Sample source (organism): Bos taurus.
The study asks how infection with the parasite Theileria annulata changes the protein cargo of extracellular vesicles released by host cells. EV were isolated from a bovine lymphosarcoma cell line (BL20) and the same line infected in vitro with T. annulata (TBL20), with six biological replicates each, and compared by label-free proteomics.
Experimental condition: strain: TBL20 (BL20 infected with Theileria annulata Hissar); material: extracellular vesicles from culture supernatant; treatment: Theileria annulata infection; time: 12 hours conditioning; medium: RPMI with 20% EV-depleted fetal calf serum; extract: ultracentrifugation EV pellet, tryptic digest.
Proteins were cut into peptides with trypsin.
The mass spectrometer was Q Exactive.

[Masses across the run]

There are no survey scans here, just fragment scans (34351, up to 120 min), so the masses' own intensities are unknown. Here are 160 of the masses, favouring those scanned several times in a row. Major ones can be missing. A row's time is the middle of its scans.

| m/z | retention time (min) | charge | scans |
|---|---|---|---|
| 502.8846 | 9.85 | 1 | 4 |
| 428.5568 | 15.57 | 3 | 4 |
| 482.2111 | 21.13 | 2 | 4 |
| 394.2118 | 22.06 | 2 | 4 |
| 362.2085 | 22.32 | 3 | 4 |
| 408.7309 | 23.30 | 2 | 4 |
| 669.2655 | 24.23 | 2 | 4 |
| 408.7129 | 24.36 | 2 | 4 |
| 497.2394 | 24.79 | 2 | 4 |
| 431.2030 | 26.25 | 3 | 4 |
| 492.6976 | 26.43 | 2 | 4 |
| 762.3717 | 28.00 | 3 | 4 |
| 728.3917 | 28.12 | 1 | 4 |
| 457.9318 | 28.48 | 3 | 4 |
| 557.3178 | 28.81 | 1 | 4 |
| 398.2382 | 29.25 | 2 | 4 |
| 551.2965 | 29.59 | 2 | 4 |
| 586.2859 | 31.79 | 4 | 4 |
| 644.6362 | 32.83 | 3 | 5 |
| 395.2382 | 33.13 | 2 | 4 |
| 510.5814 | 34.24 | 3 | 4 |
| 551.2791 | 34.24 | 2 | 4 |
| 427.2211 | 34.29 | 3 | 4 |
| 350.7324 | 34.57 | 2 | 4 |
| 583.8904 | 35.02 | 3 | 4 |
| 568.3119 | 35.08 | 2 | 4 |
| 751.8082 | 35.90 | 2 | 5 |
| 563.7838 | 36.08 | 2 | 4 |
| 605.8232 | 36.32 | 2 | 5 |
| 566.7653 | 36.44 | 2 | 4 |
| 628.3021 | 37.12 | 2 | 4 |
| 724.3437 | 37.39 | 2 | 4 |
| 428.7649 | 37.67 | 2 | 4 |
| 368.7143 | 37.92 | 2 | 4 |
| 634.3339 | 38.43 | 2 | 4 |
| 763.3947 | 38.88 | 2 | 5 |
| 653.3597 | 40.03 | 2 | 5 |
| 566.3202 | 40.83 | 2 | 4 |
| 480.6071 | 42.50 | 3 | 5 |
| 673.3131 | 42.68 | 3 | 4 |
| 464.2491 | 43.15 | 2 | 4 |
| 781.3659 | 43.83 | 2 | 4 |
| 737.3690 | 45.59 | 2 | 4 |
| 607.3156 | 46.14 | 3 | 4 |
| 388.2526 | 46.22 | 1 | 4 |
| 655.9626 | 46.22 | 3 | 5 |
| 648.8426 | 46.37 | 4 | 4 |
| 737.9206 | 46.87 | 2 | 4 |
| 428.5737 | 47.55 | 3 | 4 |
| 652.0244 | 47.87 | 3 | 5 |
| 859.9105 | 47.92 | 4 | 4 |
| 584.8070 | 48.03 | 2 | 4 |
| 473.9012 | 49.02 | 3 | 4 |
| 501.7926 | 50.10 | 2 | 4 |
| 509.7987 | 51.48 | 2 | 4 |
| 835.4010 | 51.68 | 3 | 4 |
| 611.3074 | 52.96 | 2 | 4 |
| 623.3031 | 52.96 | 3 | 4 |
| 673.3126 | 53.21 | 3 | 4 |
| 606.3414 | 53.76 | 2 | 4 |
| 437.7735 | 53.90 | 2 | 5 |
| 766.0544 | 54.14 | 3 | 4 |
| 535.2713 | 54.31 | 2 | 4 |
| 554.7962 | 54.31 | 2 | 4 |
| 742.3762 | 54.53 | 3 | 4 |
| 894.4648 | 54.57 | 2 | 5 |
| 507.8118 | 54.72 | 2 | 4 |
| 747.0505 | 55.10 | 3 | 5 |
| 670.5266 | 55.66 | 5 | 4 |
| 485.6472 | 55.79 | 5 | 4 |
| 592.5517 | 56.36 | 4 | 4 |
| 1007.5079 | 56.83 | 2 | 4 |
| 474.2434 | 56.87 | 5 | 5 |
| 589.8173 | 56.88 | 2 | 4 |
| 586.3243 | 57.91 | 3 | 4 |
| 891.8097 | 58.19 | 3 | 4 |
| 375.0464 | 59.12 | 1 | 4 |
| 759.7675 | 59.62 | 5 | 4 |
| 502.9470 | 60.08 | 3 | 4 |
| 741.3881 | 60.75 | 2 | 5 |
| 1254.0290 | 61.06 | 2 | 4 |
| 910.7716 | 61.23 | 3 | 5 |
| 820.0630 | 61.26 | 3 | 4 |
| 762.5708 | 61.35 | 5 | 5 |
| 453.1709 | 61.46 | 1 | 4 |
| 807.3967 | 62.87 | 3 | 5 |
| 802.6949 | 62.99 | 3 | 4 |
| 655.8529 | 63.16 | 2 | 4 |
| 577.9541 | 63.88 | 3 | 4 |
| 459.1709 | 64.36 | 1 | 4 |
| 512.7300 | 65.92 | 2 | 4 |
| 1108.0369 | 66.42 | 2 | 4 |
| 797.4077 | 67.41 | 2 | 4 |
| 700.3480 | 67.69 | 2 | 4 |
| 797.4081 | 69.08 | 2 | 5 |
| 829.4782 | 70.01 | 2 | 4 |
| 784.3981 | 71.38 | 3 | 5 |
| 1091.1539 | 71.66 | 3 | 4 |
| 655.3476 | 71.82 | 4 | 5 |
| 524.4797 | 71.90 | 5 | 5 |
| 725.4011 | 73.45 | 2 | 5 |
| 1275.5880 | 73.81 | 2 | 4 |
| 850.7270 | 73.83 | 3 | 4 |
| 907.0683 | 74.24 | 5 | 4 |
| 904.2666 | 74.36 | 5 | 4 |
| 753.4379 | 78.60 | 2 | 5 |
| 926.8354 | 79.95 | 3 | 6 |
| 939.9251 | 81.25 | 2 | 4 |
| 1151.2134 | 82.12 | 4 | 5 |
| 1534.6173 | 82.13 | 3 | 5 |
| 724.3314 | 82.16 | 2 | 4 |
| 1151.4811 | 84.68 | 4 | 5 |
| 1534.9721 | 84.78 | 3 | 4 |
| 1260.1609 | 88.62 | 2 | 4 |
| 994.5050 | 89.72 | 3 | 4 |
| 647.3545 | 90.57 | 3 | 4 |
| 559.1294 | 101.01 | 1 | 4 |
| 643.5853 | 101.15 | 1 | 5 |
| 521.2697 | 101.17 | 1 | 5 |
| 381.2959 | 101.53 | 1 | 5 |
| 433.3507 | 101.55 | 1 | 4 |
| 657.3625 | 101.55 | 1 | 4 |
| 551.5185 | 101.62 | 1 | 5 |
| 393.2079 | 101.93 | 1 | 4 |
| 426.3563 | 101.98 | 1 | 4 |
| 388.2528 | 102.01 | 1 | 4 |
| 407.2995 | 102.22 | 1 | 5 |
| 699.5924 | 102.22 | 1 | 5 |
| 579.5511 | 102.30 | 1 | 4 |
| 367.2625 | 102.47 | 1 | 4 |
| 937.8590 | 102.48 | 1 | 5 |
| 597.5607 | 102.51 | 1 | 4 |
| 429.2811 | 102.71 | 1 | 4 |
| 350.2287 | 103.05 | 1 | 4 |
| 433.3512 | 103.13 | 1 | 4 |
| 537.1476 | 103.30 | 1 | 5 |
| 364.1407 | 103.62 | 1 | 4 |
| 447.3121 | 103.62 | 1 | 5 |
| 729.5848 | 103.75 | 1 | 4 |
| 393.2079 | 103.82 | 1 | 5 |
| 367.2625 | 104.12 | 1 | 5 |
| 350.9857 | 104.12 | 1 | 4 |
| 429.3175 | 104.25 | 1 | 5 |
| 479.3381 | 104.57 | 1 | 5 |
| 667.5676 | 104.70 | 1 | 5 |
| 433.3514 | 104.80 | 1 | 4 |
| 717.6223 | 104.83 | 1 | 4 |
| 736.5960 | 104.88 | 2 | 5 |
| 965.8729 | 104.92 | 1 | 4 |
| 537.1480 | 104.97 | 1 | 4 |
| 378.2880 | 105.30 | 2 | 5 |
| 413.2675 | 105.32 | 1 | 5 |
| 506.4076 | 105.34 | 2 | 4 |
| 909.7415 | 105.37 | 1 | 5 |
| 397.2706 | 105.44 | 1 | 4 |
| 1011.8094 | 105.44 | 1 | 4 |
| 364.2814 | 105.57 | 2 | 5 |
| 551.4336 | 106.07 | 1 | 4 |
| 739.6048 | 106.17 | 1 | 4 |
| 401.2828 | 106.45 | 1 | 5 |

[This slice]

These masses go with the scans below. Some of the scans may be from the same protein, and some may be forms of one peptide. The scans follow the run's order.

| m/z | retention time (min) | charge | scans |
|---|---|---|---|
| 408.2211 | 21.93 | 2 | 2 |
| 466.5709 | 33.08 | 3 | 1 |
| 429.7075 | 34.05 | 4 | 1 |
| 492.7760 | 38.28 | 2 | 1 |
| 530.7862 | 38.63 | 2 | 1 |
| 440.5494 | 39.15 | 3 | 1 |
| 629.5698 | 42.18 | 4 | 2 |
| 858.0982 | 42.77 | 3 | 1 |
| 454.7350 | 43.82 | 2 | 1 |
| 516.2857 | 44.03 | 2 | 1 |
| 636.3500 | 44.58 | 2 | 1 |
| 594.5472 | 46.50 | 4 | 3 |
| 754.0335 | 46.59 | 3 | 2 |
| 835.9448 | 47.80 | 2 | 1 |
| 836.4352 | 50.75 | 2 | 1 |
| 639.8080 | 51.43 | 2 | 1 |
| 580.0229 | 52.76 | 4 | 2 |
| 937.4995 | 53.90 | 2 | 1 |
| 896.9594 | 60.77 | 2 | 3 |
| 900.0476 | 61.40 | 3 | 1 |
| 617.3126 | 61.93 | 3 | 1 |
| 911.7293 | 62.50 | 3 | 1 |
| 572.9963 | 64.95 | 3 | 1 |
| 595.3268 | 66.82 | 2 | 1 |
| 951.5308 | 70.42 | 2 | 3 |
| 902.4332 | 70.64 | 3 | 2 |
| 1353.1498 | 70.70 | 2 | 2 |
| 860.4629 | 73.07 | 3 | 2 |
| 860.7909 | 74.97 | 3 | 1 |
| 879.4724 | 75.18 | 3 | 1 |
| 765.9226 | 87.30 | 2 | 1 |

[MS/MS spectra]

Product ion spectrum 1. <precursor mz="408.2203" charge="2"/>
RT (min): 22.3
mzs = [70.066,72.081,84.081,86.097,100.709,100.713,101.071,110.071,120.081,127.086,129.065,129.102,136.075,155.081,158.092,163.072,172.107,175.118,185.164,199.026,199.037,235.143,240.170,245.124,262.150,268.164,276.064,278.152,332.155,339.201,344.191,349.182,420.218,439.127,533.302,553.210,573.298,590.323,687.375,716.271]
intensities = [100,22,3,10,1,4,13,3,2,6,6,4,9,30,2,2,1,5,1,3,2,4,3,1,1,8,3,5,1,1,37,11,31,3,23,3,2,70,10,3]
Rank 1: GAPGLASSR
How sure: 99%
Protein: Pregnancy zone protein (LOC506828, F1MJK3)
Peak labels: 70.066 is P immonium, 86.097 is L/I immonium, 101.071 is a2, 127.086 is internal PG-CO, 129.065 is b2, 155.081 is internal PG, 158.092 is y1-NH3, 175.118 is y1, 245.124 is y2-NH3, 262.150 is y2, 268.164 is internal PGL, 332.155 is y3-NH3, 339.201 is internal APGL, 344.191 is y7²⁺, 349.182 is y3, 420.218 is y4, 533.302 is y5, 573.298 is y6-NH3, 590.323 is y6, 687.375 is y7

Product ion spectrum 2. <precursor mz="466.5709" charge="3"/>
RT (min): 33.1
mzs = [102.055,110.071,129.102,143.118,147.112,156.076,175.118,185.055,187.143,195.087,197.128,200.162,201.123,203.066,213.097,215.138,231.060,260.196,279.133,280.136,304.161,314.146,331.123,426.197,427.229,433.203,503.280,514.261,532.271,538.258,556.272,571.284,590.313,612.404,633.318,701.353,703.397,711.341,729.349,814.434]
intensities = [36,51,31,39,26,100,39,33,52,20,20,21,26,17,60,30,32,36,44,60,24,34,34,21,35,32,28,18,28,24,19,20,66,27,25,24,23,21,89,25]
Rank 1: VREEGTGLELTGH
How sure: 99%
Protein: Pregnancy zone protein (LOC506828, F1MJK3)
Peak labels: 102.055 is E immonium, 110.071 is H immonium, 156.076 is y1, 195.087 is y2-H2O, 213.097 is y2, 314.146 is y3, 427.229 is y4, 514.261 is b4, 538.258 is y5-H2O, 556.272 is y5, 571.284 is b5, 701.353 is a7, 711.341 is b7-H2O, 729.349 is b7

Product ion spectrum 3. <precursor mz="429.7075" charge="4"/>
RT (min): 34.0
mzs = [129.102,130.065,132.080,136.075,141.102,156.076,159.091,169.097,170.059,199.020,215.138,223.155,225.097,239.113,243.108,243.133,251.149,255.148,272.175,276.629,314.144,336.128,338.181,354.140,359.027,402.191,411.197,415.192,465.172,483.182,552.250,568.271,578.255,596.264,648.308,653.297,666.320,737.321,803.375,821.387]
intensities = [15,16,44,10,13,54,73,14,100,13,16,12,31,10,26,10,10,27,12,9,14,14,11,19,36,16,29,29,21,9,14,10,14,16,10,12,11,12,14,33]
Rank 1: WLEESHIPATHTASH
How sure: 99%
Protein: Pregnancy zone protein (LOC506828, F1MJK3)
Peak labels: 141.102 is internal PA-CO, 156.076 is y1, 159.091 is W immonium, 169.097 is internal PA, 215.138 is internal LE-CO, 223.155 is internal HI-CO, 225.097 is y2-H2O, 239.113 is internal TH, 243.108 is y2, 243.133 is internal LE, 251.149 is internal HI, 272.175 is a2, 276.629 is y5²⁺, 314.144 is y3, 336.128 is internal ESH-H2O, 338.181 is internal SHI, 354.140 is internal ESH, 402.191 is y8-H2O²⁺, 411.197 is y8²⁺, 415.192 is y4, 483.182 is internal EESH, 552.250 is y5, 653.297 is y6, 803.375 is y8-H2O, 821.387 is y8

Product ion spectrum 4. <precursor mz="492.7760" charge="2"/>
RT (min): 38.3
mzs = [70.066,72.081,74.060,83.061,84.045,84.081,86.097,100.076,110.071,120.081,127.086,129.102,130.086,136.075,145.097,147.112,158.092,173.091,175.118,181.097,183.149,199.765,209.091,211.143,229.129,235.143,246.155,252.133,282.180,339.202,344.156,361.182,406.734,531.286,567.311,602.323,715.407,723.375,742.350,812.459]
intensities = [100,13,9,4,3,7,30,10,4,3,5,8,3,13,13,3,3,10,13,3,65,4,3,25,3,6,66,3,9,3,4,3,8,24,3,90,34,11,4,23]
Rank 1: ATPLAGIDAR
How sure: 99%
Protein: Pregnancy zone protein (LOC506828, F1MJK3)
Peak labels: 70.066 is P immonium, 74.060 is T immonium, 86.097 is L/I immonium, 145.097 is a2, 158.092 is y1-NH3, 173.091 is b2, 175.118 is y1, 183.149 is internal PL-CO, 211.143 is internal PL, 229.129 is y2-NH3, 246.155 is y2, 252.133 is b3-H2O, 282.180 is internal PLA, 339.202 is internal PLAG, 344.156 is y3-NH3, 361.182 is y3, 406.734 is y8²⁺, 531.286 is y5, 567.311 is internal PLAGID, 602.323 is y6, 715.407 is y7, 812.459 is y8

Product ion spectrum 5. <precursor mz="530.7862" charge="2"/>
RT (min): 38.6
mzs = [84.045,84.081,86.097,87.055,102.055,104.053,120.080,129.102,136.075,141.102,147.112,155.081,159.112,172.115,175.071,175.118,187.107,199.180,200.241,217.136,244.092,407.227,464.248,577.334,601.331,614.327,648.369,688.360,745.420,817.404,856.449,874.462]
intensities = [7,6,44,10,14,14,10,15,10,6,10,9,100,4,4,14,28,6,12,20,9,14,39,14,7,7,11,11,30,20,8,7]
Rank 1: SVEPALGPYK
How sure: 99%
Protein: Pregnancy zone protein (LOC506828, F1MJK3)
Peak labels: 84.045 is E-H2O immonium, 84.081 is K-NH3 immonium, 86.097 is L/I immonium, 102.055 is E immonium, 129.102 is y1-H2O, 136.075 is Y immonium, 147.112 is y1, 155.081 is internal GP, 159.112 is a2, 187.107 is b2, 407.227 is y3, 464.248 is y4, 577.334 is y5, 648.369 is y6, 745.420 is y7, 856.449 is y8-H2O, 874.462 is y8

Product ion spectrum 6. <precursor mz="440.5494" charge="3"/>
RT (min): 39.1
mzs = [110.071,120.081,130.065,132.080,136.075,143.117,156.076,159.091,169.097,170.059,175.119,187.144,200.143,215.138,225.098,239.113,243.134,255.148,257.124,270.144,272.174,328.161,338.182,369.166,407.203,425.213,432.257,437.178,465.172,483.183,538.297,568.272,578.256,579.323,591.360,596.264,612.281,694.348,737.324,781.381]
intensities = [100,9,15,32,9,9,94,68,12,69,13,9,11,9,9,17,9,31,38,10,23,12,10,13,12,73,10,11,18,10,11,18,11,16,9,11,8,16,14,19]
Relative to scan 3, this peptide measures about 396.17 Da lighter. Recurring here: that scan's y1. Shifted by that mass: scan 3's y6 to 257.124 (y2 here), y8 to 425.213 (y4 here).
Rank 1: WLEESHIPATH
How sure: 99%
Protein: Pregnancy zone protein (LOC506828, F1MJK3)
Peak labels: 110.071 is H immonium, 156.076 is y1, 159.091 is W immonium, 169.097 is internal PA, 215.138 is internal LE-CO, 225.098 is internal SH, 239.113 is y2-H2O, 243.134 is internal LE, 257.124 is y2, 270.144 is internal PAT, 272.174 is a2, 328.161 is y3, 338.182 is y6²⁺, 407.203 is y4-H2O, 425.213 is y4, 483.183 is internal EESH, 538.297 is y5

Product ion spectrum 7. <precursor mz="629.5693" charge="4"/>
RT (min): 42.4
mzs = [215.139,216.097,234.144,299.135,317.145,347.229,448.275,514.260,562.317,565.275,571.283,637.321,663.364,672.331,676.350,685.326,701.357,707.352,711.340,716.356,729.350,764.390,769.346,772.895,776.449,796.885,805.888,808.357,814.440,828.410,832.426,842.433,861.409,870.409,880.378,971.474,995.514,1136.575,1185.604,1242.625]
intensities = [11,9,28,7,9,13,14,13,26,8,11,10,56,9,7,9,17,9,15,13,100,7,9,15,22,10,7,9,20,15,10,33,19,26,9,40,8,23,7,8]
Compared with scan 2, the neutral mass is about 1117.56 Da heavier. Shared peaks include that scan's b4, b5 and b7.
Rank 1: VREEGTGLELTGHGSSEITNTLSK
How sure: 99%
Protein: Pregnancy zone protein (LOC506828, F1MJK3)
Peak labels: 215.139 is internal LT, 216.097 is internal TN, 234.144 is y2, 299.135 is internal TNT-H2O, 317.145 is internal TNT, 347.229 is y3, 448.275 is y4, 514.260 is b4, 562.317 is y5, 571.283 is b5, 637.321 is y12²⁺, 663.364 is y6, 672.331 is b6, 701.357 is a7, 707.352 is y14-H2O²⁺, 711.340 is b7-H2O, 716.356 is y14²⁺, 729.350 is b7, 764.390 is y15-NH3²⁺, 772.895 is y15²⁺, 776.449 is y7, 796.885 is b16-H2O²⁺, 805.888 is b16²⁺, 814.440 is a8, 828.410 is y16-H2O²⁺, 842.433 is b8, 861.409 is b17-H2O²⁺, 870.409 is b17²⁺, 971.474 is b9, 1136.575 is y11, 1185.604 is b11, 1242.625 is b12

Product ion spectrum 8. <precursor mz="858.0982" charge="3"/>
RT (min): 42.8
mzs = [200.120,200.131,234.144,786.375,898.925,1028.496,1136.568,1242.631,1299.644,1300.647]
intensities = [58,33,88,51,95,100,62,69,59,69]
Rank 1: [+57.0215]-VREEGTGLELTGHGSSEITNTLSK
How sure: 40%
Protein: Pregnancy zone protein (LOC506828, F1MJK3), if the peptide is right
Peak labels: 234.144 is y2, 786.375 is b7, 898.925 is b17²⁺, 1028.496 is b9, 1136.568 is y11, 1242.631 is b11, 1299.644 is b12, 1300.647 is b12 isotope

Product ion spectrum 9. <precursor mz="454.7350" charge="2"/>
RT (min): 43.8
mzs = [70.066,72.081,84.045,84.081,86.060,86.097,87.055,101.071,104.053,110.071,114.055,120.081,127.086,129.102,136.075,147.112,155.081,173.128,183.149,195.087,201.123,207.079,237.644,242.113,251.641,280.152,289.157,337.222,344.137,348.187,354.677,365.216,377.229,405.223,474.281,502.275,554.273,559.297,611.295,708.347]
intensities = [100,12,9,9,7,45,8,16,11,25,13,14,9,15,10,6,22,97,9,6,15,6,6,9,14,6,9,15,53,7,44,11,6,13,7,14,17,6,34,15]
Rank 1: SLPGPIHGM
How sure: 99%
Protein: Pregnancy zone protein (LOC506828, F1MJK3)
Peak labels: 70.066 is P immonium, 86.097 is L/I immonium, 104.053 is M immonium, 110.071 is H immonium, 127.086 is internal PG-CO, 155.081 is internal PG, 173.128 is a2, 195.087 is internal HG, 201.123 is b2, 207.079 is y2, 344.137 is y3, 354.677 is y7²⁺, 365.216 is internal LPGP, 405.223 is internal GPIH, 502.275 is internal PGPIH, 554.273 is y5, 559.297 is internal PGPIHG, 611.295 is y6, 708.347 is y7

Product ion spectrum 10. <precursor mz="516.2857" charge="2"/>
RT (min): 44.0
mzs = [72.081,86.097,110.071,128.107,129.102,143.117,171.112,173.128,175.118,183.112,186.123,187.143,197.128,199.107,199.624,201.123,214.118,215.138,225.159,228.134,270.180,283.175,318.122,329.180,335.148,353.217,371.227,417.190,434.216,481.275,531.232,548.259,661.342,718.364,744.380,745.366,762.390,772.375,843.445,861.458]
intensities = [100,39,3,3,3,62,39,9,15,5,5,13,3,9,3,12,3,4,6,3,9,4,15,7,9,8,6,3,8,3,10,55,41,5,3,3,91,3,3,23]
Rank 1: GLVTINVC[+57.0215]R
How sure: 99%
Protein: Pregnancy zone protein (LOC506828, F1MJK3)
Peak labels: 72.081 is V immonium, 86.097 is L/I immonium, 143.117 is a2, 171.112 is b2, 173.128 is internal VT-CO, 175.118 is y1, 183.112 is internal VT-H2O, 186.123 is internal NV-CO, 187.143 is internal TI-CO, 197.128 is internal TI-H2O, 201.123 is internal VT, 214.118 is internal NV, 215.138 is internal TI, 228.134 is internal IN, 270.180 is b3, 318.122 is y2-NH3, 329.180 is internal TIN, 335.148 is y2, 353.217 is b4-H2O, 371.227 is b4, 417.190 is y3-NH3, 434.216 is y3, 531.232 is y4-NH3, 548.259 is y4, 661.342 is y5, 744.380 is y6-H2O, 745.366 is y6-NH3, 762.390 is y6, 843.445 is y7-H2O, 861.458 is y7

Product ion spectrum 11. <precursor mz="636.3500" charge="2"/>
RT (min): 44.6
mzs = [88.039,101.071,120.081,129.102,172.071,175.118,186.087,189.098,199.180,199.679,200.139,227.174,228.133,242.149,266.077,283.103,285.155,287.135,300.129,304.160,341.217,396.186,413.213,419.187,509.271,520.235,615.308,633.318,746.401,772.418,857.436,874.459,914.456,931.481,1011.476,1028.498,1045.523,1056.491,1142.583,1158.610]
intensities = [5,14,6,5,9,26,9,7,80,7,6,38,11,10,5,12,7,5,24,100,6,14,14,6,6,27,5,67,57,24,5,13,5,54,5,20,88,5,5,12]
Rank 1: ILNGQILTDER
How sure: 99%
Protein: Pregnancy zone protein (LOC506828, F1MJK3)
Peak labels: 88.039 is D immonium, 101.071 is Q immonium, 172.071 is internal NG, 175.118 is y1, 186.087 is internal GQ, 199.180 is a2, 200.139 is internal LN-CO, 227.174 is b2, 228.133 is internal LN, 242.149 is internal QI, 285.155 is internal LNG, 287.135 is y2-NH3, 300.129 is internal NGQ, 304.160 is y2, 341.217 is b3, 413.213 is internal LNGQ, 419.187 is y3, 509.271 is b5-NH3, 520.235 is y4, 615.308 is y5-H2O, 633.318 is y5, 746.401 is y6, 857.436 is y7-NH3, 874.459 is y7, 914.456 is y8-NH3, 931.481 is y8, 1028.498 is y9-NH3, 1045.523 is y9, 1158.610 is y10

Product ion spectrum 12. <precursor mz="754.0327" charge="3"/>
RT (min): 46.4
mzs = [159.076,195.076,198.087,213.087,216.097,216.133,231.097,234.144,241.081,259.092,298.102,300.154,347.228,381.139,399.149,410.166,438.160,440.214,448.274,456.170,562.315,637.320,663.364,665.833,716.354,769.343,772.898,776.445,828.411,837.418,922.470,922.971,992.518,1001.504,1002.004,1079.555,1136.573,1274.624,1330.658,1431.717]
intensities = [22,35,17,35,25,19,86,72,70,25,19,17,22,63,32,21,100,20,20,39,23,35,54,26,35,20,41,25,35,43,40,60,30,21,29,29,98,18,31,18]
Against scan 7, this peptide measures about 255.17 Da lighter. Recurring here: that scan's y4, y5, y6, y7, y11, y12²⁺, y14²⁺ and y15²⁺. Moved by the same mass: scan 7's b4 to 259.092 (b2 here).
Rank 1: EEGTGLELTGHGSSEITNTLSK
How sure: 99%
Protein: Pregnancy zone protein (LOC506828, F1MJK3)
Peak labels: 159.076 is internal GT, 198.087 is internal TN-H2O, 216.097 is internal TN, 216.133 is y2-H2O, 231.097 is a2, 234.144 is y2, 241.081 is b2-H2O, 259.092 is b2, 298.102 is b3-H2O, 300.154 is internal GLE, 347.228 is y3, 399.149 is b4-H2O, 448.274 is y4, 456.170 is b5-H2O, 562.315 is y5, 637.320 is y12²⁺, 663.364 is y6, 665.833 is y13²⁺, 716.354 is y14²⁺, 772.898 is y15²⁺, 776.445 is y7, 828.411 is y16-H2O²⁺, 837.418 is y16²⁺, 922.470 is y18²⁺, 922.971 is y18²⁺ isotope, 992.518 is y9, 1001.504 is y20²⁺, 1002.004 is y20²⁺ isotope, 1079.555 is y10, 1136.573 is y11, 1330.658 is y13

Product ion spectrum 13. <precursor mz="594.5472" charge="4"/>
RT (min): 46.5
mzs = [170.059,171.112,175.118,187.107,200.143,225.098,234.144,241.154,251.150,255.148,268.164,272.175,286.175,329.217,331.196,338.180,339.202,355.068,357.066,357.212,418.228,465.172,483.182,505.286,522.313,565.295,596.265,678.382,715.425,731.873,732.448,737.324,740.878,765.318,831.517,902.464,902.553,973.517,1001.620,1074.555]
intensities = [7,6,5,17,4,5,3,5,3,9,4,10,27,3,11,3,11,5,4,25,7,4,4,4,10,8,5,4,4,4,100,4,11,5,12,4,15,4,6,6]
Compared with scan 3, this peptide measures about 659.36 Da heavier. Shifted by that mass, divided by the ion's charge: scan 3's y2 to 902.464 (y8 here), y4 to 1074.555 (y10 here), y8²⁺ to 740.878 (y14²⁺ here).
Rank 1: WLEESHIPATHTASHIFSPSK
How sure: 90%
Protein: Pregnancy zone protein (LOC506828, F1MJK3)
Peak labels: 234.144 is y2, 272.175 is a2, 331.196 is y3, 418.228 is y4, 565.295 is y5, 678.382 is y6, 731.873 is y14-H2O²⁺, 740.878 is y14²⁺, 902.464 is y8, 1074.555 is y10

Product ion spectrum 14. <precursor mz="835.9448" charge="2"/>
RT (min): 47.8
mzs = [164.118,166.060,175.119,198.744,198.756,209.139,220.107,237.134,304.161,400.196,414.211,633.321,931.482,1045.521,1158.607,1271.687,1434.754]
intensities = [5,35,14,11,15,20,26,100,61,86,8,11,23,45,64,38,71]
Relative to scan 11, the neutral mass is about 399.19 Da heavier. Recurring here: scan 11's y1, y2, y5, y8, y9 and y10.
Rank 1: VHYILNGQILTDER
How sure: 99%
Protein: Pregnancy zone protein (LOC506828, F1MJK3)
Peak labels: 175.119 is y1, 209.139 is a2, 237.134 is b2, 304.161 is y2, 400.196 is b3, 414.211 is internal HYI, 633.321 is y5, 931.482 is y8, 1045.521 is y9, 1158.607 is y10, 1271.687 is y11, 1434.754 is y12

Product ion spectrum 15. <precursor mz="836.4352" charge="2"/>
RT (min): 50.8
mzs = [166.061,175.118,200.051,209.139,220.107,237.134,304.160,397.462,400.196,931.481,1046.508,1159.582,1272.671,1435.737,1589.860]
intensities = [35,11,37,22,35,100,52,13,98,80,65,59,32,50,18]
Against scan 14, the neutral mass is about 0.98 Da heavier. The peaks in common include that scan's b2, b3, y1, y2 and y8. Moved by the same mass: scan 14's y9 to 1046.508, y10 to 1159.582, y11 to 1272.671, y12 to 1435.737.
Rank 1: VHYILN[+0.9840]GQILTDER
How sure: 99%
Protein: Pregnancy zone protein (LOC506828, F1MJK3)
Peak labels: 175.118 is y1, 209.139 is a2, 237.134 is b2, 304.160 is y2, 400.196 is b3, 931.481 is y8, 1046.508 is y9, 1159.582 is y10, 1272.671 is y11, 1435.737 is y12

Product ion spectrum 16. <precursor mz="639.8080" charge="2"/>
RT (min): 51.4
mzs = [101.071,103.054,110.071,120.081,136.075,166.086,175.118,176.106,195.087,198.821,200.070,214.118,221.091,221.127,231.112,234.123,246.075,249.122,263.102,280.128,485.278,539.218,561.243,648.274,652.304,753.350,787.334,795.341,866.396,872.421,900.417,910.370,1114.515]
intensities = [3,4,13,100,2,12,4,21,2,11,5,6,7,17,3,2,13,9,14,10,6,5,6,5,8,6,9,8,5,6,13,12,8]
Rank 1: FTTNEHGLVNF
How sure: 99%
Protein: Pregnancy zone protein (LOC506828, F1MJK3)
Peak labels: 110.071 is H immonium, 120.081 is F immonium, 166.086 is y1, 195.087 is internal HG, 214.118 is internal VN, 221.127 is a2, 231.112 is b2-H2O, 249.122 is b2, 263.102 is y2-NH3, 280.128 is y2, 787.334 is b7, 872.421 is a8, 900.417 is b8, 1114.515 is y10-NH3

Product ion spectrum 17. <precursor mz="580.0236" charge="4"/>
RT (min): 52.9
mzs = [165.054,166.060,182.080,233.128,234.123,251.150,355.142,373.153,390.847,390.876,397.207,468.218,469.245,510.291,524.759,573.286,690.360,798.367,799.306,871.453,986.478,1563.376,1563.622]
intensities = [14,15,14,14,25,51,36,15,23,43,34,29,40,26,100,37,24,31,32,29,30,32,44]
Rank 1: IHKPHFC[+57.0215]QPLPYPGMSMNY
How sure: 90%
Protein: Pregnancy zone protein (LOC506828, F1MJK3)
Peak labels: 182.080 is y1, 251.150 is b2, 373.153 is internal PGMS, 524.759 is b8²⁺, 573.286 is b9²⁺, 799.306 is y7

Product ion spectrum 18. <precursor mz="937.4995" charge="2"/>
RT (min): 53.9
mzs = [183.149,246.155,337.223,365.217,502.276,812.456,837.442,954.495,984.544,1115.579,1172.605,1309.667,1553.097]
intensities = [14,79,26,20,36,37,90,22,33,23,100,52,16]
Against scan 9, this peptide measures about 965.53 Da heavier. Shifted by that mass, divided by the ion's charge: that scan's y2 to 1172.605 (y12 here), y3 to 1309.667 (y13 here), y7²⁺ to 837.442 (y17²⁺ here).
Rank 1: SLPGPIHGMATPLAGIDAR
How sure: 90%
Protein: Pregnancy zone protein (LOC506828, F1MJK3)
Peak labels: 246.155 is y2, 365.217 is internal LPGP, 502.276 is internal PGPIH, 812.456 is y8, 837.442 is y17²⁺, 984.544 is y10, 1115.579 is y11, 1172.605 is y12, 1309.667 is y13

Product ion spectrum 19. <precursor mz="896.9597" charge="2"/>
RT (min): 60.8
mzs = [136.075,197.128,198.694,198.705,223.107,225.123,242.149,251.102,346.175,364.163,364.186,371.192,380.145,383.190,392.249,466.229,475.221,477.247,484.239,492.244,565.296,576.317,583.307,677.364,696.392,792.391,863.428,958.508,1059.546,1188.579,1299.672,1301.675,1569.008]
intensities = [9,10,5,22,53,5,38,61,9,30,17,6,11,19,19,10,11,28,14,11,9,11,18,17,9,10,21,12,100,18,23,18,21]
Rank 1: SYIQLEPVADTVIC[+57.0215]GK
How sure: 99%
Protein: Pregnancy zone protein (LOC506828, F1MJK3)
Peak labels: 136.075 is Y immonium, 197.128 is internal PV, 223.107 is a2, 242.149 is internal IQ, 251.102 is b2, 346.175 is b3-H2O, 364.163 is y3, 364.186 is b3, 371.192 is internal QLE, 383.190 is internal PVAD, 475.221 is b4-NH3, 477.247 is y4, 484.239 is internal PVADT, 492.244 is b4, 576.317 is y5, 583.307 is internal PVADTV, 677.364 is y6, 792.391 is y7, 863.428 is y8, 1059.546 is y10, 1301.675 is y12

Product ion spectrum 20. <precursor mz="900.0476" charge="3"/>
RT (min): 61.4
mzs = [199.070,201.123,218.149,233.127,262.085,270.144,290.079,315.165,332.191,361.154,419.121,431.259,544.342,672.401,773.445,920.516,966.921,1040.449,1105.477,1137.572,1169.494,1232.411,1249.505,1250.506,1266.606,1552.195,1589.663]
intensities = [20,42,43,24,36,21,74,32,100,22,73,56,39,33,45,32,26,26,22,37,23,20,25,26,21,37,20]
Rank 1: SIC[+57.0215]EEFSQQADDEGC[+57.0215]FTQLVNAK plus a sodium ion in place of a proton (+21.982 Da), site not determined
How sure: 90%
Protein: Pregnancy zone protein (LOC506828, F1MJK3)
Peak labels: 201.123 is b2, 218.149 is y2, 262.085 is internal C[+57.0215]E-CO, 290.079 is internal C[+57.0215]E, 315.165 is y3-NH3, 332.191 is y3, 361.154 is b3, 419.121 is internal C[+57.0215]EE, 431.259 is y4, 544.342 is y5, 672.401 is y6, 773.445 is y7, 920.516 is y8, 966.921 is y17²⁺, 1040.449 is y18²⁺, 1137.572 is y10, 1169.494 is y20²⁺, 1249.505 is y21²⁺, 1266.606 is y11, 1589.663 is y14

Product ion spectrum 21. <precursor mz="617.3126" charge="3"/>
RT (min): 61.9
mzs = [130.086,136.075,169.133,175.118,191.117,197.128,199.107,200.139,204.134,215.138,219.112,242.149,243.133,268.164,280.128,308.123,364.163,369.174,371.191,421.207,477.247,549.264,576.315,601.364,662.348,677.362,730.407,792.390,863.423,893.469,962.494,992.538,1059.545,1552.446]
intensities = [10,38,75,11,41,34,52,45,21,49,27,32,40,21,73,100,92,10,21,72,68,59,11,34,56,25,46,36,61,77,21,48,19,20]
Compared with scan 19, this peptide measures about 57.01 Da heavier. Shared peaks include that scan's y3, y4, y5, y6, y7, y8 and y10. Moved by the same mass: scan 19's b3 to 421.207, b4 to 549.264.
Rank 1: [+57.0215]-SYIQLEPVADTVIC[+57.0215]GK
How sure: 75%
Protein: Pregnancy zone protein (LOC506828, F1MJK3), if the peptide is right
Peak labels: 130.086 is y1-NH3, 136.075 is Y immonium, 169.133 is internal PV-CO, 197.128 is internal PV, 204.134 is y2, 215.138 is internal LE-CO, 242.149 is internal IQ, 243.133 is internal LE, 268.164 is internal PVA, 280.128 is a2, 308.123 is b2, 364.163 is y3, 371.191 is internal QLE, 421.207 is b3, 477.247 is y4, 549.264 is b4, 576.315 is y5, 662.348 is b5, 677.362 is y6, 792.390 is y7, 863.423 is y8, 962.494 is y9, 1059.545 is y10

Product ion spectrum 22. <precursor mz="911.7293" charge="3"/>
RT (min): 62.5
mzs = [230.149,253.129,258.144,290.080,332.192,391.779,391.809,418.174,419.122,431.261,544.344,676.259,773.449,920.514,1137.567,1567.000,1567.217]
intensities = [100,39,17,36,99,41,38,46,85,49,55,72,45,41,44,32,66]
Rank 1: [+57.0215]-SIC[+57.0215]EEFSQQADDEGC[+57.0215]FTQLVNAK
How sure: 35%
Protein: Pregnancy zone protein (LOC506828, F1MJK3), if the peptide is right
Peak labels: 230.149 is a2, 258.144 is b2, 290.080 is internal C[+57.0215]E, 332.192 is y3, 418.174 is b3, 419.122 is internal C[+57.0215]EE, 431.261 is y4, 544.344 is y5, 676.259 is b5, 773.449 is y7, 920.514 is y8, 1137.567 is y10

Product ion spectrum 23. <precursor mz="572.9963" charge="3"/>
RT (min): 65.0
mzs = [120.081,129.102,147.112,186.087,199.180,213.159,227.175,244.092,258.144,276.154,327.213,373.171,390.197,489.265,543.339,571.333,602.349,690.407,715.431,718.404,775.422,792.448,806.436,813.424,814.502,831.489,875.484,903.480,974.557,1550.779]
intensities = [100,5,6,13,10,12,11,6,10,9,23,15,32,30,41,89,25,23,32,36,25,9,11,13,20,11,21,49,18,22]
Rank 1: RGLPFFGQVLLVNEK
How sure: 99%
Protein: Pregnancy zone protein (LOC506828, F1MJK3)
Peak labels: 120.081 is F immonium, 129.102 is y1-H2O, 147.112 is y1, 186.087 is internal GQ, 199.180 is internal LL-CO, 213.159 is internal VL, 227.175 is internal LL, 244.092 is internal NE, 258.144 is y2-H2O, 276.154 is y2, 327.213 is b3, 373.171 is y3-NH3, 390.197 is y3, 489.265 is y4, 543.339 is a5, 571.333 is b5, 602.349 is y5, 690.407 is a6, 715.431 is y6, 718.404 is b6, 775.422 is b7, 814.502 is y7, 875.484 is a8, 903.480 is b8

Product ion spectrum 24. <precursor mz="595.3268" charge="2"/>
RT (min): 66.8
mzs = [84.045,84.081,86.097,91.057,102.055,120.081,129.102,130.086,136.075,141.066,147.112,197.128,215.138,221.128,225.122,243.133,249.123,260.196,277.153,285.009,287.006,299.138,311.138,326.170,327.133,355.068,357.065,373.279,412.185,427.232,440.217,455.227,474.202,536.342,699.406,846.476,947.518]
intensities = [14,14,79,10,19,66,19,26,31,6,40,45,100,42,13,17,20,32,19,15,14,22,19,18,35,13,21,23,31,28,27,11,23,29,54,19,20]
Rank 1: ELTFYYLIK
How sure: 99%
Protein: Pregnancy zone protein (LOC506828, F1MJK3)
Peak labels: 84.045 is E-H2O immonium, 84.081 is K-NH3 immonium, 86.097 is L/I immonium, 102.055 is a1, 120.081 is F immonium, 129.102 is y1-H2O, 130.086 is y1-NH3, 136.075 is Y immonium, 147.112 is y1, 215.138 is a2, 221.128 is internal TF-CO, 225.122 is b2-H2O, 243.133 is b2, 249.123 is internal TF, 260.196 is y2, 277.153 is internal YL, 299.138 is internal YY-CO, 311.138 is internal FY, 326.170 is b3-H2O, 327.133 is internal YY, 373.279 is y3, 412.185 is internal TFY, 440.217 is internal YYL, 474.202 is internal FYY, 536.342 is y4, 699.406 is y5, 846.476 is y6, 947.518 is y7

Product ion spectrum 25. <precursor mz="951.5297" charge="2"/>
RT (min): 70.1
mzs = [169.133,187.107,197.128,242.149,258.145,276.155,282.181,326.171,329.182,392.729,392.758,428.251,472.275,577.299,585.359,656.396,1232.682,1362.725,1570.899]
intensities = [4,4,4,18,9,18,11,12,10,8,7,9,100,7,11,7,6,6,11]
Rank 1: VSIQLEASSAFLAIPVEK
How sure: 90%
Protein: Pregnancy zone protein (LOC506828, F1MJK3)
Peak labels: 169.133 is internal PV-CO, 187.107 is b2, 197.128 is internal PV, 242.149 is internal IQ, 258.145 is y2-H2O, 276.155 is y2, 282.181 is b3-H2O, 326.171 is internal PVE, 329.182 is internal SIQ, 428.251 is b4, 472.275 is y4, 585.359 is y5, 656.396 is y6, 1232.682 is y12

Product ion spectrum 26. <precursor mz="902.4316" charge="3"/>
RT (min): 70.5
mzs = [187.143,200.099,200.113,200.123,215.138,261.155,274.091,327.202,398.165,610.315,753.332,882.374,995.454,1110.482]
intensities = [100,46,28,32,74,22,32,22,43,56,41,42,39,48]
Rank 1: TILPNGEVIADTEELDIENC[+57.0215]FANK
How sure: 90%
Protein: Pregnancy zone protein (LOC506828, F1MJK3)
Peak labels: 187.143 is a2, 215.138 is b2, 261.155 is y2, 398.165 is internal PNGE, 610.315 is internal PNGEVI, 753.332 is y6, 882.374 is y7, 995.454 is y8, 1110.482 is y9

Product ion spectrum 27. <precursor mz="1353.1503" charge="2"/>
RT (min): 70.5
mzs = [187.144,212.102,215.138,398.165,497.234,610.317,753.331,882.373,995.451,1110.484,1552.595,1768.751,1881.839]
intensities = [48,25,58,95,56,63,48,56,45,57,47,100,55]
The same neutral mass as scan 26, at another charge and at about the same time. Recurring here: scan 26's b2, y6, y7, y8 and y9.
Rank 1: TILPNGEVIADTEELDIENC[+57.0215]FANK
How sure: 90%
Protein: Pregnancy zone protein (LOC506828, F1MJK3)
Peak labels: 187.144 is a2, 212.102 is internal PN, 215.138 is b2, 398.165 is internal PNGE, 497.234 is internal PNGEV, 610.317 is internal PNGEVI, 753.331 is y6, 882.373 is y7, 995.451 is y8, 1110.484 is y9, 1768.751 is y15, 1881.839 is y16

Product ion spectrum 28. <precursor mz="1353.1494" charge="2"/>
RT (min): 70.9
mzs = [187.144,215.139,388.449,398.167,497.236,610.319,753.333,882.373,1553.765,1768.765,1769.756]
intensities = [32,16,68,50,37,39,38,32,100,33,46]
Same precursor as scan 27 and at about the same time. The peaks in common include scan 27's b2, y6, y7 and y15.
Rank 1: TILPNGEVIADTEELDIENC[+57.0215]FANK
How sure: 60%
Protein: Pregnancy zone protein (LOC506828, F1MJK3), if the peptide is right
Peak labels: 187.144 is a2, 215.139 is b2, 398.167 is internal PNGE, 497.236 is internal PNGEV, 610.319 is internal PNGEVI, 753.333 is y6, 882.373 is y7, 1768.765 is y15, 1769.756 is y15 isotope

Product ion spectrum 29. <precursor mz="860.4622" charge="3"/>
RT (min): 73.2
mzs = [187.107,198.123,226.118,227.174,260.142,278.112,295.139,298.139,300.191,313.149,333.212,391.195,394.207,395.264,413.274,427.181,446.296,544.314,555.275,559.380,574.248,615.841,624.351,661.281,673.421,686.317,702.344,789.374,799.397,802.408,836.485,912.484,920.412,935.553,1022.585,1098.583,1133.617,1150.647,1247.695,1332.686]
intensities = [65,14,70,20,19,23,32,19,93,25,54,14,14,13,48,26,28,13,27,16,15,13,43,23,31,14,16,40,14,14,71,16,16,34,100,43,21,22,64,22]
Rank 1: SVLLMKPEAEFSPQSVYNLLSVK
How sure: 99%
Protein: Pregnancy zone protein (LOC506828, F1MJK3)
Peak labels: 187.107 is b2, 198.123 is internal PQ-CO, 226.118 is internal PQ, 227.174 is internal LL, 260.142 is internal MK, 278.112 is internal YN, 295.139 is internal SPQ-H2O, 298.139 is internal PEA, 300.191 is b3, 313.149 is internal SPQ, 333.212 is y3, 391.195 is internal YNL, 395.264 is b4-H2O, 413.274 is b4, 427.181 is internal PEAE, 446.296 is y4, 544.314 is b5, 559.380 is y5, 574.248 is internal PEAEF, 615.841 is y11-NH3²⁺, 624.351 is y11²⁺, 661.281 is internal PEAEFS, 673.421 is y6, 836.485 is y7, 935.553 is y8, 1022.585 is y9, 1098.583 is b10, 1133.617 is y10-NH3, 1150.647 is y10, 1247.695 is y11, 1332.686 is b12

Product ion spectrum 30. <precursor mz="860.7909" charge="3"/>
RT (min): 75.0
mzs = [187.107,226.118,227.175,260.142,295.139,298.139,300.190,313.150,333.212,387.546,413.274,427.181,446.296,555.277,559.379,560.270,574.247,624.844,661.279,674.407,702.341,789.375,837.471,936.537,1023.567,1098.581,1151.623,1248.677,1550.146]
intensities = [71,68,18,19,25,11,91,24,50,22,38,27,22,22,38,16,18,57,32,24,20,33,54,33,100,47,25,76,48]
Relative to scan 29, this peptide measures about 0.99 Da heavier. The peaks in common include scan 29's b2, b3, b4, b10, y3, y4 and y5. Shifted by that mass: that scan's y6 to 674.407, y7 to 837.471, y8 to 936.537, y9 to 1023.567, y10 to 1151.623.
Rank 1: SVLLMKPEAEFSPQSVYN[+0.9840]LLSVK
How sure: 99%
Protein: Pregnancy zone protein (LOC506828, F1MJK3)
Peak labels: 187.107 is b2, 226.118 is internal PQ, 227.175 is internal LL, 260.142 is internal MK, 295.139 is internal SPQ-H2O, 298.139 is internal PEA, 300.190 is b3, 313.150 is internal SPQ, 333.212 is y3, 413.274 is b4, 427.181 is internal PEAE, 446.296 is y4, 559.379 is y5, 574.247 is internal PEAEF, 624.844 is y11²⁺, 661.279 is internal PEAEFS, 674.407 is y6, 837.471 is y7, 936.537 is y8, 1023.567 is y9, 1098.581 is b10, 1151.623 is y10, 1248.677 is y11

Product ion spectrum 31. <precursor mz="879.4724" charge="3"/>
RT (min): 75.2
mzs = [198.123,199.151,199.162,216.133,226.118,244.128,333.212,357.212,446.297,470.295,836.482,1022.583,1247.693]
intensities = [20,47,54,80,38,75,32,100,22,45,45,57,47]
Rank 1: [+57.0215]-SVLLMKPEAEFSPQSVYNLLSVK
How sure: 40%
Protein: Pregnancy zone protein (LOC506828, F1MJK3), if the peptide is right
Peak labels: 216.133 is a2, 226.118 is b2-H2O, 244.128 is b2, 333.212 is y3, 357.212 is b3, 446.297 is y4, 470.295 is b4, 836.482 is y7, 1022.583 is y9, 1247.693 is y11

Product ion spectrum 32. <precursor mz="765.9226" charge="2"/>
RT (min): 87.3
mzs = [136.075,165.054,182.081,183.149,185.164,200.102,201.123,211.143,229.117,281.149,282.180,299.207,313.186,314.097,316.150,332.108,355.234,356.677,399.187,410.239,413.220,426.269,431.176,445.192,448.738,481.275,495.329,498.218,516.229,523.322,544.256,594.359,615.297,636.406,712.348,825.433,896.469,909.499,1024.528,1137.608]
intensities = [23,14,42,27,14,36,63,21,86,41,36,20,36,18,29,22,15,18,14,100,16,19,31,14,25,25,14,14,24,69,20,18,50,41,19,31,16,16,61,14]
Rank 1: VESDIAPIAQLLVY
How sure: 99%
Protein: Pregnancy zone protein (LOC506828, F1MJK3)
Peak labels: 136.075 is Y immonium, 182.081 is y1, 183.149 is internal PI-CO, 200.102 is internal AQ, 201.123 is a2, 211.143 is internal PI, 229.117 is b2, 281.149 is y2, 282.180 is internal IAP, 313.186 is internal IAQ, 314.097 is internal ESD-H2O, 316.150 is b3, 332.108 is internal ESD, 355.234 is internal QLL, 410.239 is internal PIAQ, 426.269 is internal IAQL, 431.176 is b4, 445.192 is internal ESDI, 523.322 is internal PIAQL, 544.256 is b5, 615.297 is b6, 636.406 is internal PIAQLL, 712.348 is b7, 825.433 is b8, 896.469 is b9, 1024.528 is b10, 1137.608 is b11

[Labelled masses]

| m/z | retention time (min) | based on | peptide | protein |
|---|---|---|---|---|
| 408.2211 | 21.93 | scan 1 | GAPGLASSR | Pregnancy zone protein (F1MJK3) |
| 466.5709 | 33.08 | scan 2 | VREEGTGLELTGH | Pregnancy zone protein (F1MJK3) |
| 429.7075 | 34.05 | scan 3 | WLEESHIPATHTASH | Pregnancy zone protein (F1MJK3) |
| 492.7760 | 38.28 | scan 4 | ATPLAGIDAR | Pregnancy zone protein (F1MJK3) |
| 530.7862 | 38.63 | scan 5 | SVEPALGPYK | Pregnancy zone protein (F1MJK3) |
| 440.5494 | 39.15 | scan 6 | WLEESHIPATH | Pregnancy zone protein (F1MJK3) |
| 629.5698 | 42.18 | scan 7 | VREEGTGLELTGHGSSEITNTLSK | Pregnancy zone protein (F1MJK3) |
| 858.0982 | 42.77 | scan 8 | [+57.0215]-VREEGTGLELTGHGSSEITNTLSK (only a guess) | Pregnancy zone protein (F1MJK3), if the peptide is right |
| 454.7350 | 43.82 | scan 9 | SLPGPIHGM | Pregnancy zone protein (F1MJK3) |
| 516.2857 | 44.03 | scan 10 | GLVTINVC[+57.0215]R | Pregnancy zone protein (F1MJK3) |
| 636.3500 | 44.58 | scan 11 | ILNGQILTDER | Pregnancy zone protein (F1MJK3) |
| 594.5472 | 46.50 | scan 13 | WLEESHIPATHTASHIFSPSK | Pregnancy zone protein (F1MJK3) |
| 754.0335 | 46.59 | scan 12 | EEGTGLELTGHGSSEITNTLSK | Pregnancy zone protein (F1MJK3) |
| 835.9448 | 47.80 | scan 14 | VHYILNGQILTDER | Pregnancy zone protein (F1MJK3) |
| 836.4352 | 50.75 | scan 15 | VHYILN[+0.9840]GQILTDER | Pregnancy zone protein (F1MJK3) |
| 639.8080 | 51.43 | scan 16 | FTTNEHGLVNF | Pregnancy zone protein (F1MJK3) |
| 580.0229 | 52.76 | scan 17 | IHKPHFC[+57.0215]QPLPYPGMSMNY | Pregnancy zone protein (F1MJK3) |
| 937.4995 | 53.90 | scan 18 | SLPGPIHGMATPLAGIDAR | Pregnancy zone protein (F1MJK3) |
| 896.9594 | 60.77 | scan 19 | SYIQLEPVADTVIC[+57.0215]GK | Pregnancy zone protein (F1MJK3) |
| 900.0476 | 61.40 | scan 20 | SIC[+57.0215]EEFSQQADDEGC[+57.0215]FTQLVNAK with a sodium ion in place of a proton (+21.982 Da) (unlocalised) | Pregnancy zone protein (F1MJK3) |
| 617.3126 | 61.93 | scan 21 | [+57.0215]-SYIQLEPVADTVIC[+57.0215]GK (uncertain) | Pregnancy zone protein (F1MJK3), if the peptide is right |
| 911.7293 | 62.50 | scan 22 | [+57.0215]-SIC[+57.0215]EEFSQQADDEGC[+57.0215]FTQLVNAK (only a guess) | Pregnancy zone protein (F1MJK3), if the peptide is right |
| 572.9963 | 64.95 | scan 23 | RGLPFFGQVLLVNEK | Pregnancy zone protein (F1MJK3) |
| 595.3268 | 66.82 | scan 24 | ELTFYYLIK | Pregnancy zone protein (F1MJK3) |
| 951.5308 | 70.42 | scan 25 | VSIQLEASSAFLAIPVEK | Pregnancy zone protein (F1MJK3) |
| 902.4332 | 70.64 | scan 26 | TILPNGEVIADTEELDIENC[+57.0215]FANK | Pregnancy zone protein (F1MJK3) |
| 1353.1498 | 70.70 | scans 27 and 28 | TILPNGEVIADTEELDIENC[+57.0215]FANK | Pregnancy zone protein (F1MJK3) |
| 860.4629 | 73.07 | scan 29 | SVLLMKPEAEFSPQSVYNLLSVK | Pregnancy zone protein (F1MJK3) |
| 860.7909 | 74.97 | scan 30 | SVLLMKPEAEFSPQSVYN[+0.9840]LLSVK | Pregnancy zone protein (F1MJK3) |
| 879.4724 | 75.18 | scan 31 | [+57.0215]-SVLLMKPEAEFSPQSVYNLLSVK (only a guess) | Pregnancy zone protein (F1MJK3), if the peptide is right |
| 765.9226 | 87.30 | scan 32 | VESDIAPIAQLLVY | Pregnancy zone protein (F1MJK3) |

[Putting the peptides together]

- Scans 1, 2, 3, 4, 5, 6, 7, 9, 10, 11, 12, 13, 14, 15, 16, 17, 18, 19, 20, 23, 24, 25, 26, 27, 29, 30 and 32: 24 peptides of Pregnancy zone protein (LOC506828, F1MJK3). These scans cover residues 190-199, 257-265, 281-303, 322-345, 357-371, 393-403, 432-468, 474-496, 526-563, 599-621, 680-726 and 839-856 of its 1491 residues. Scans 8, 21, 22, 28 and 31 may belong here too.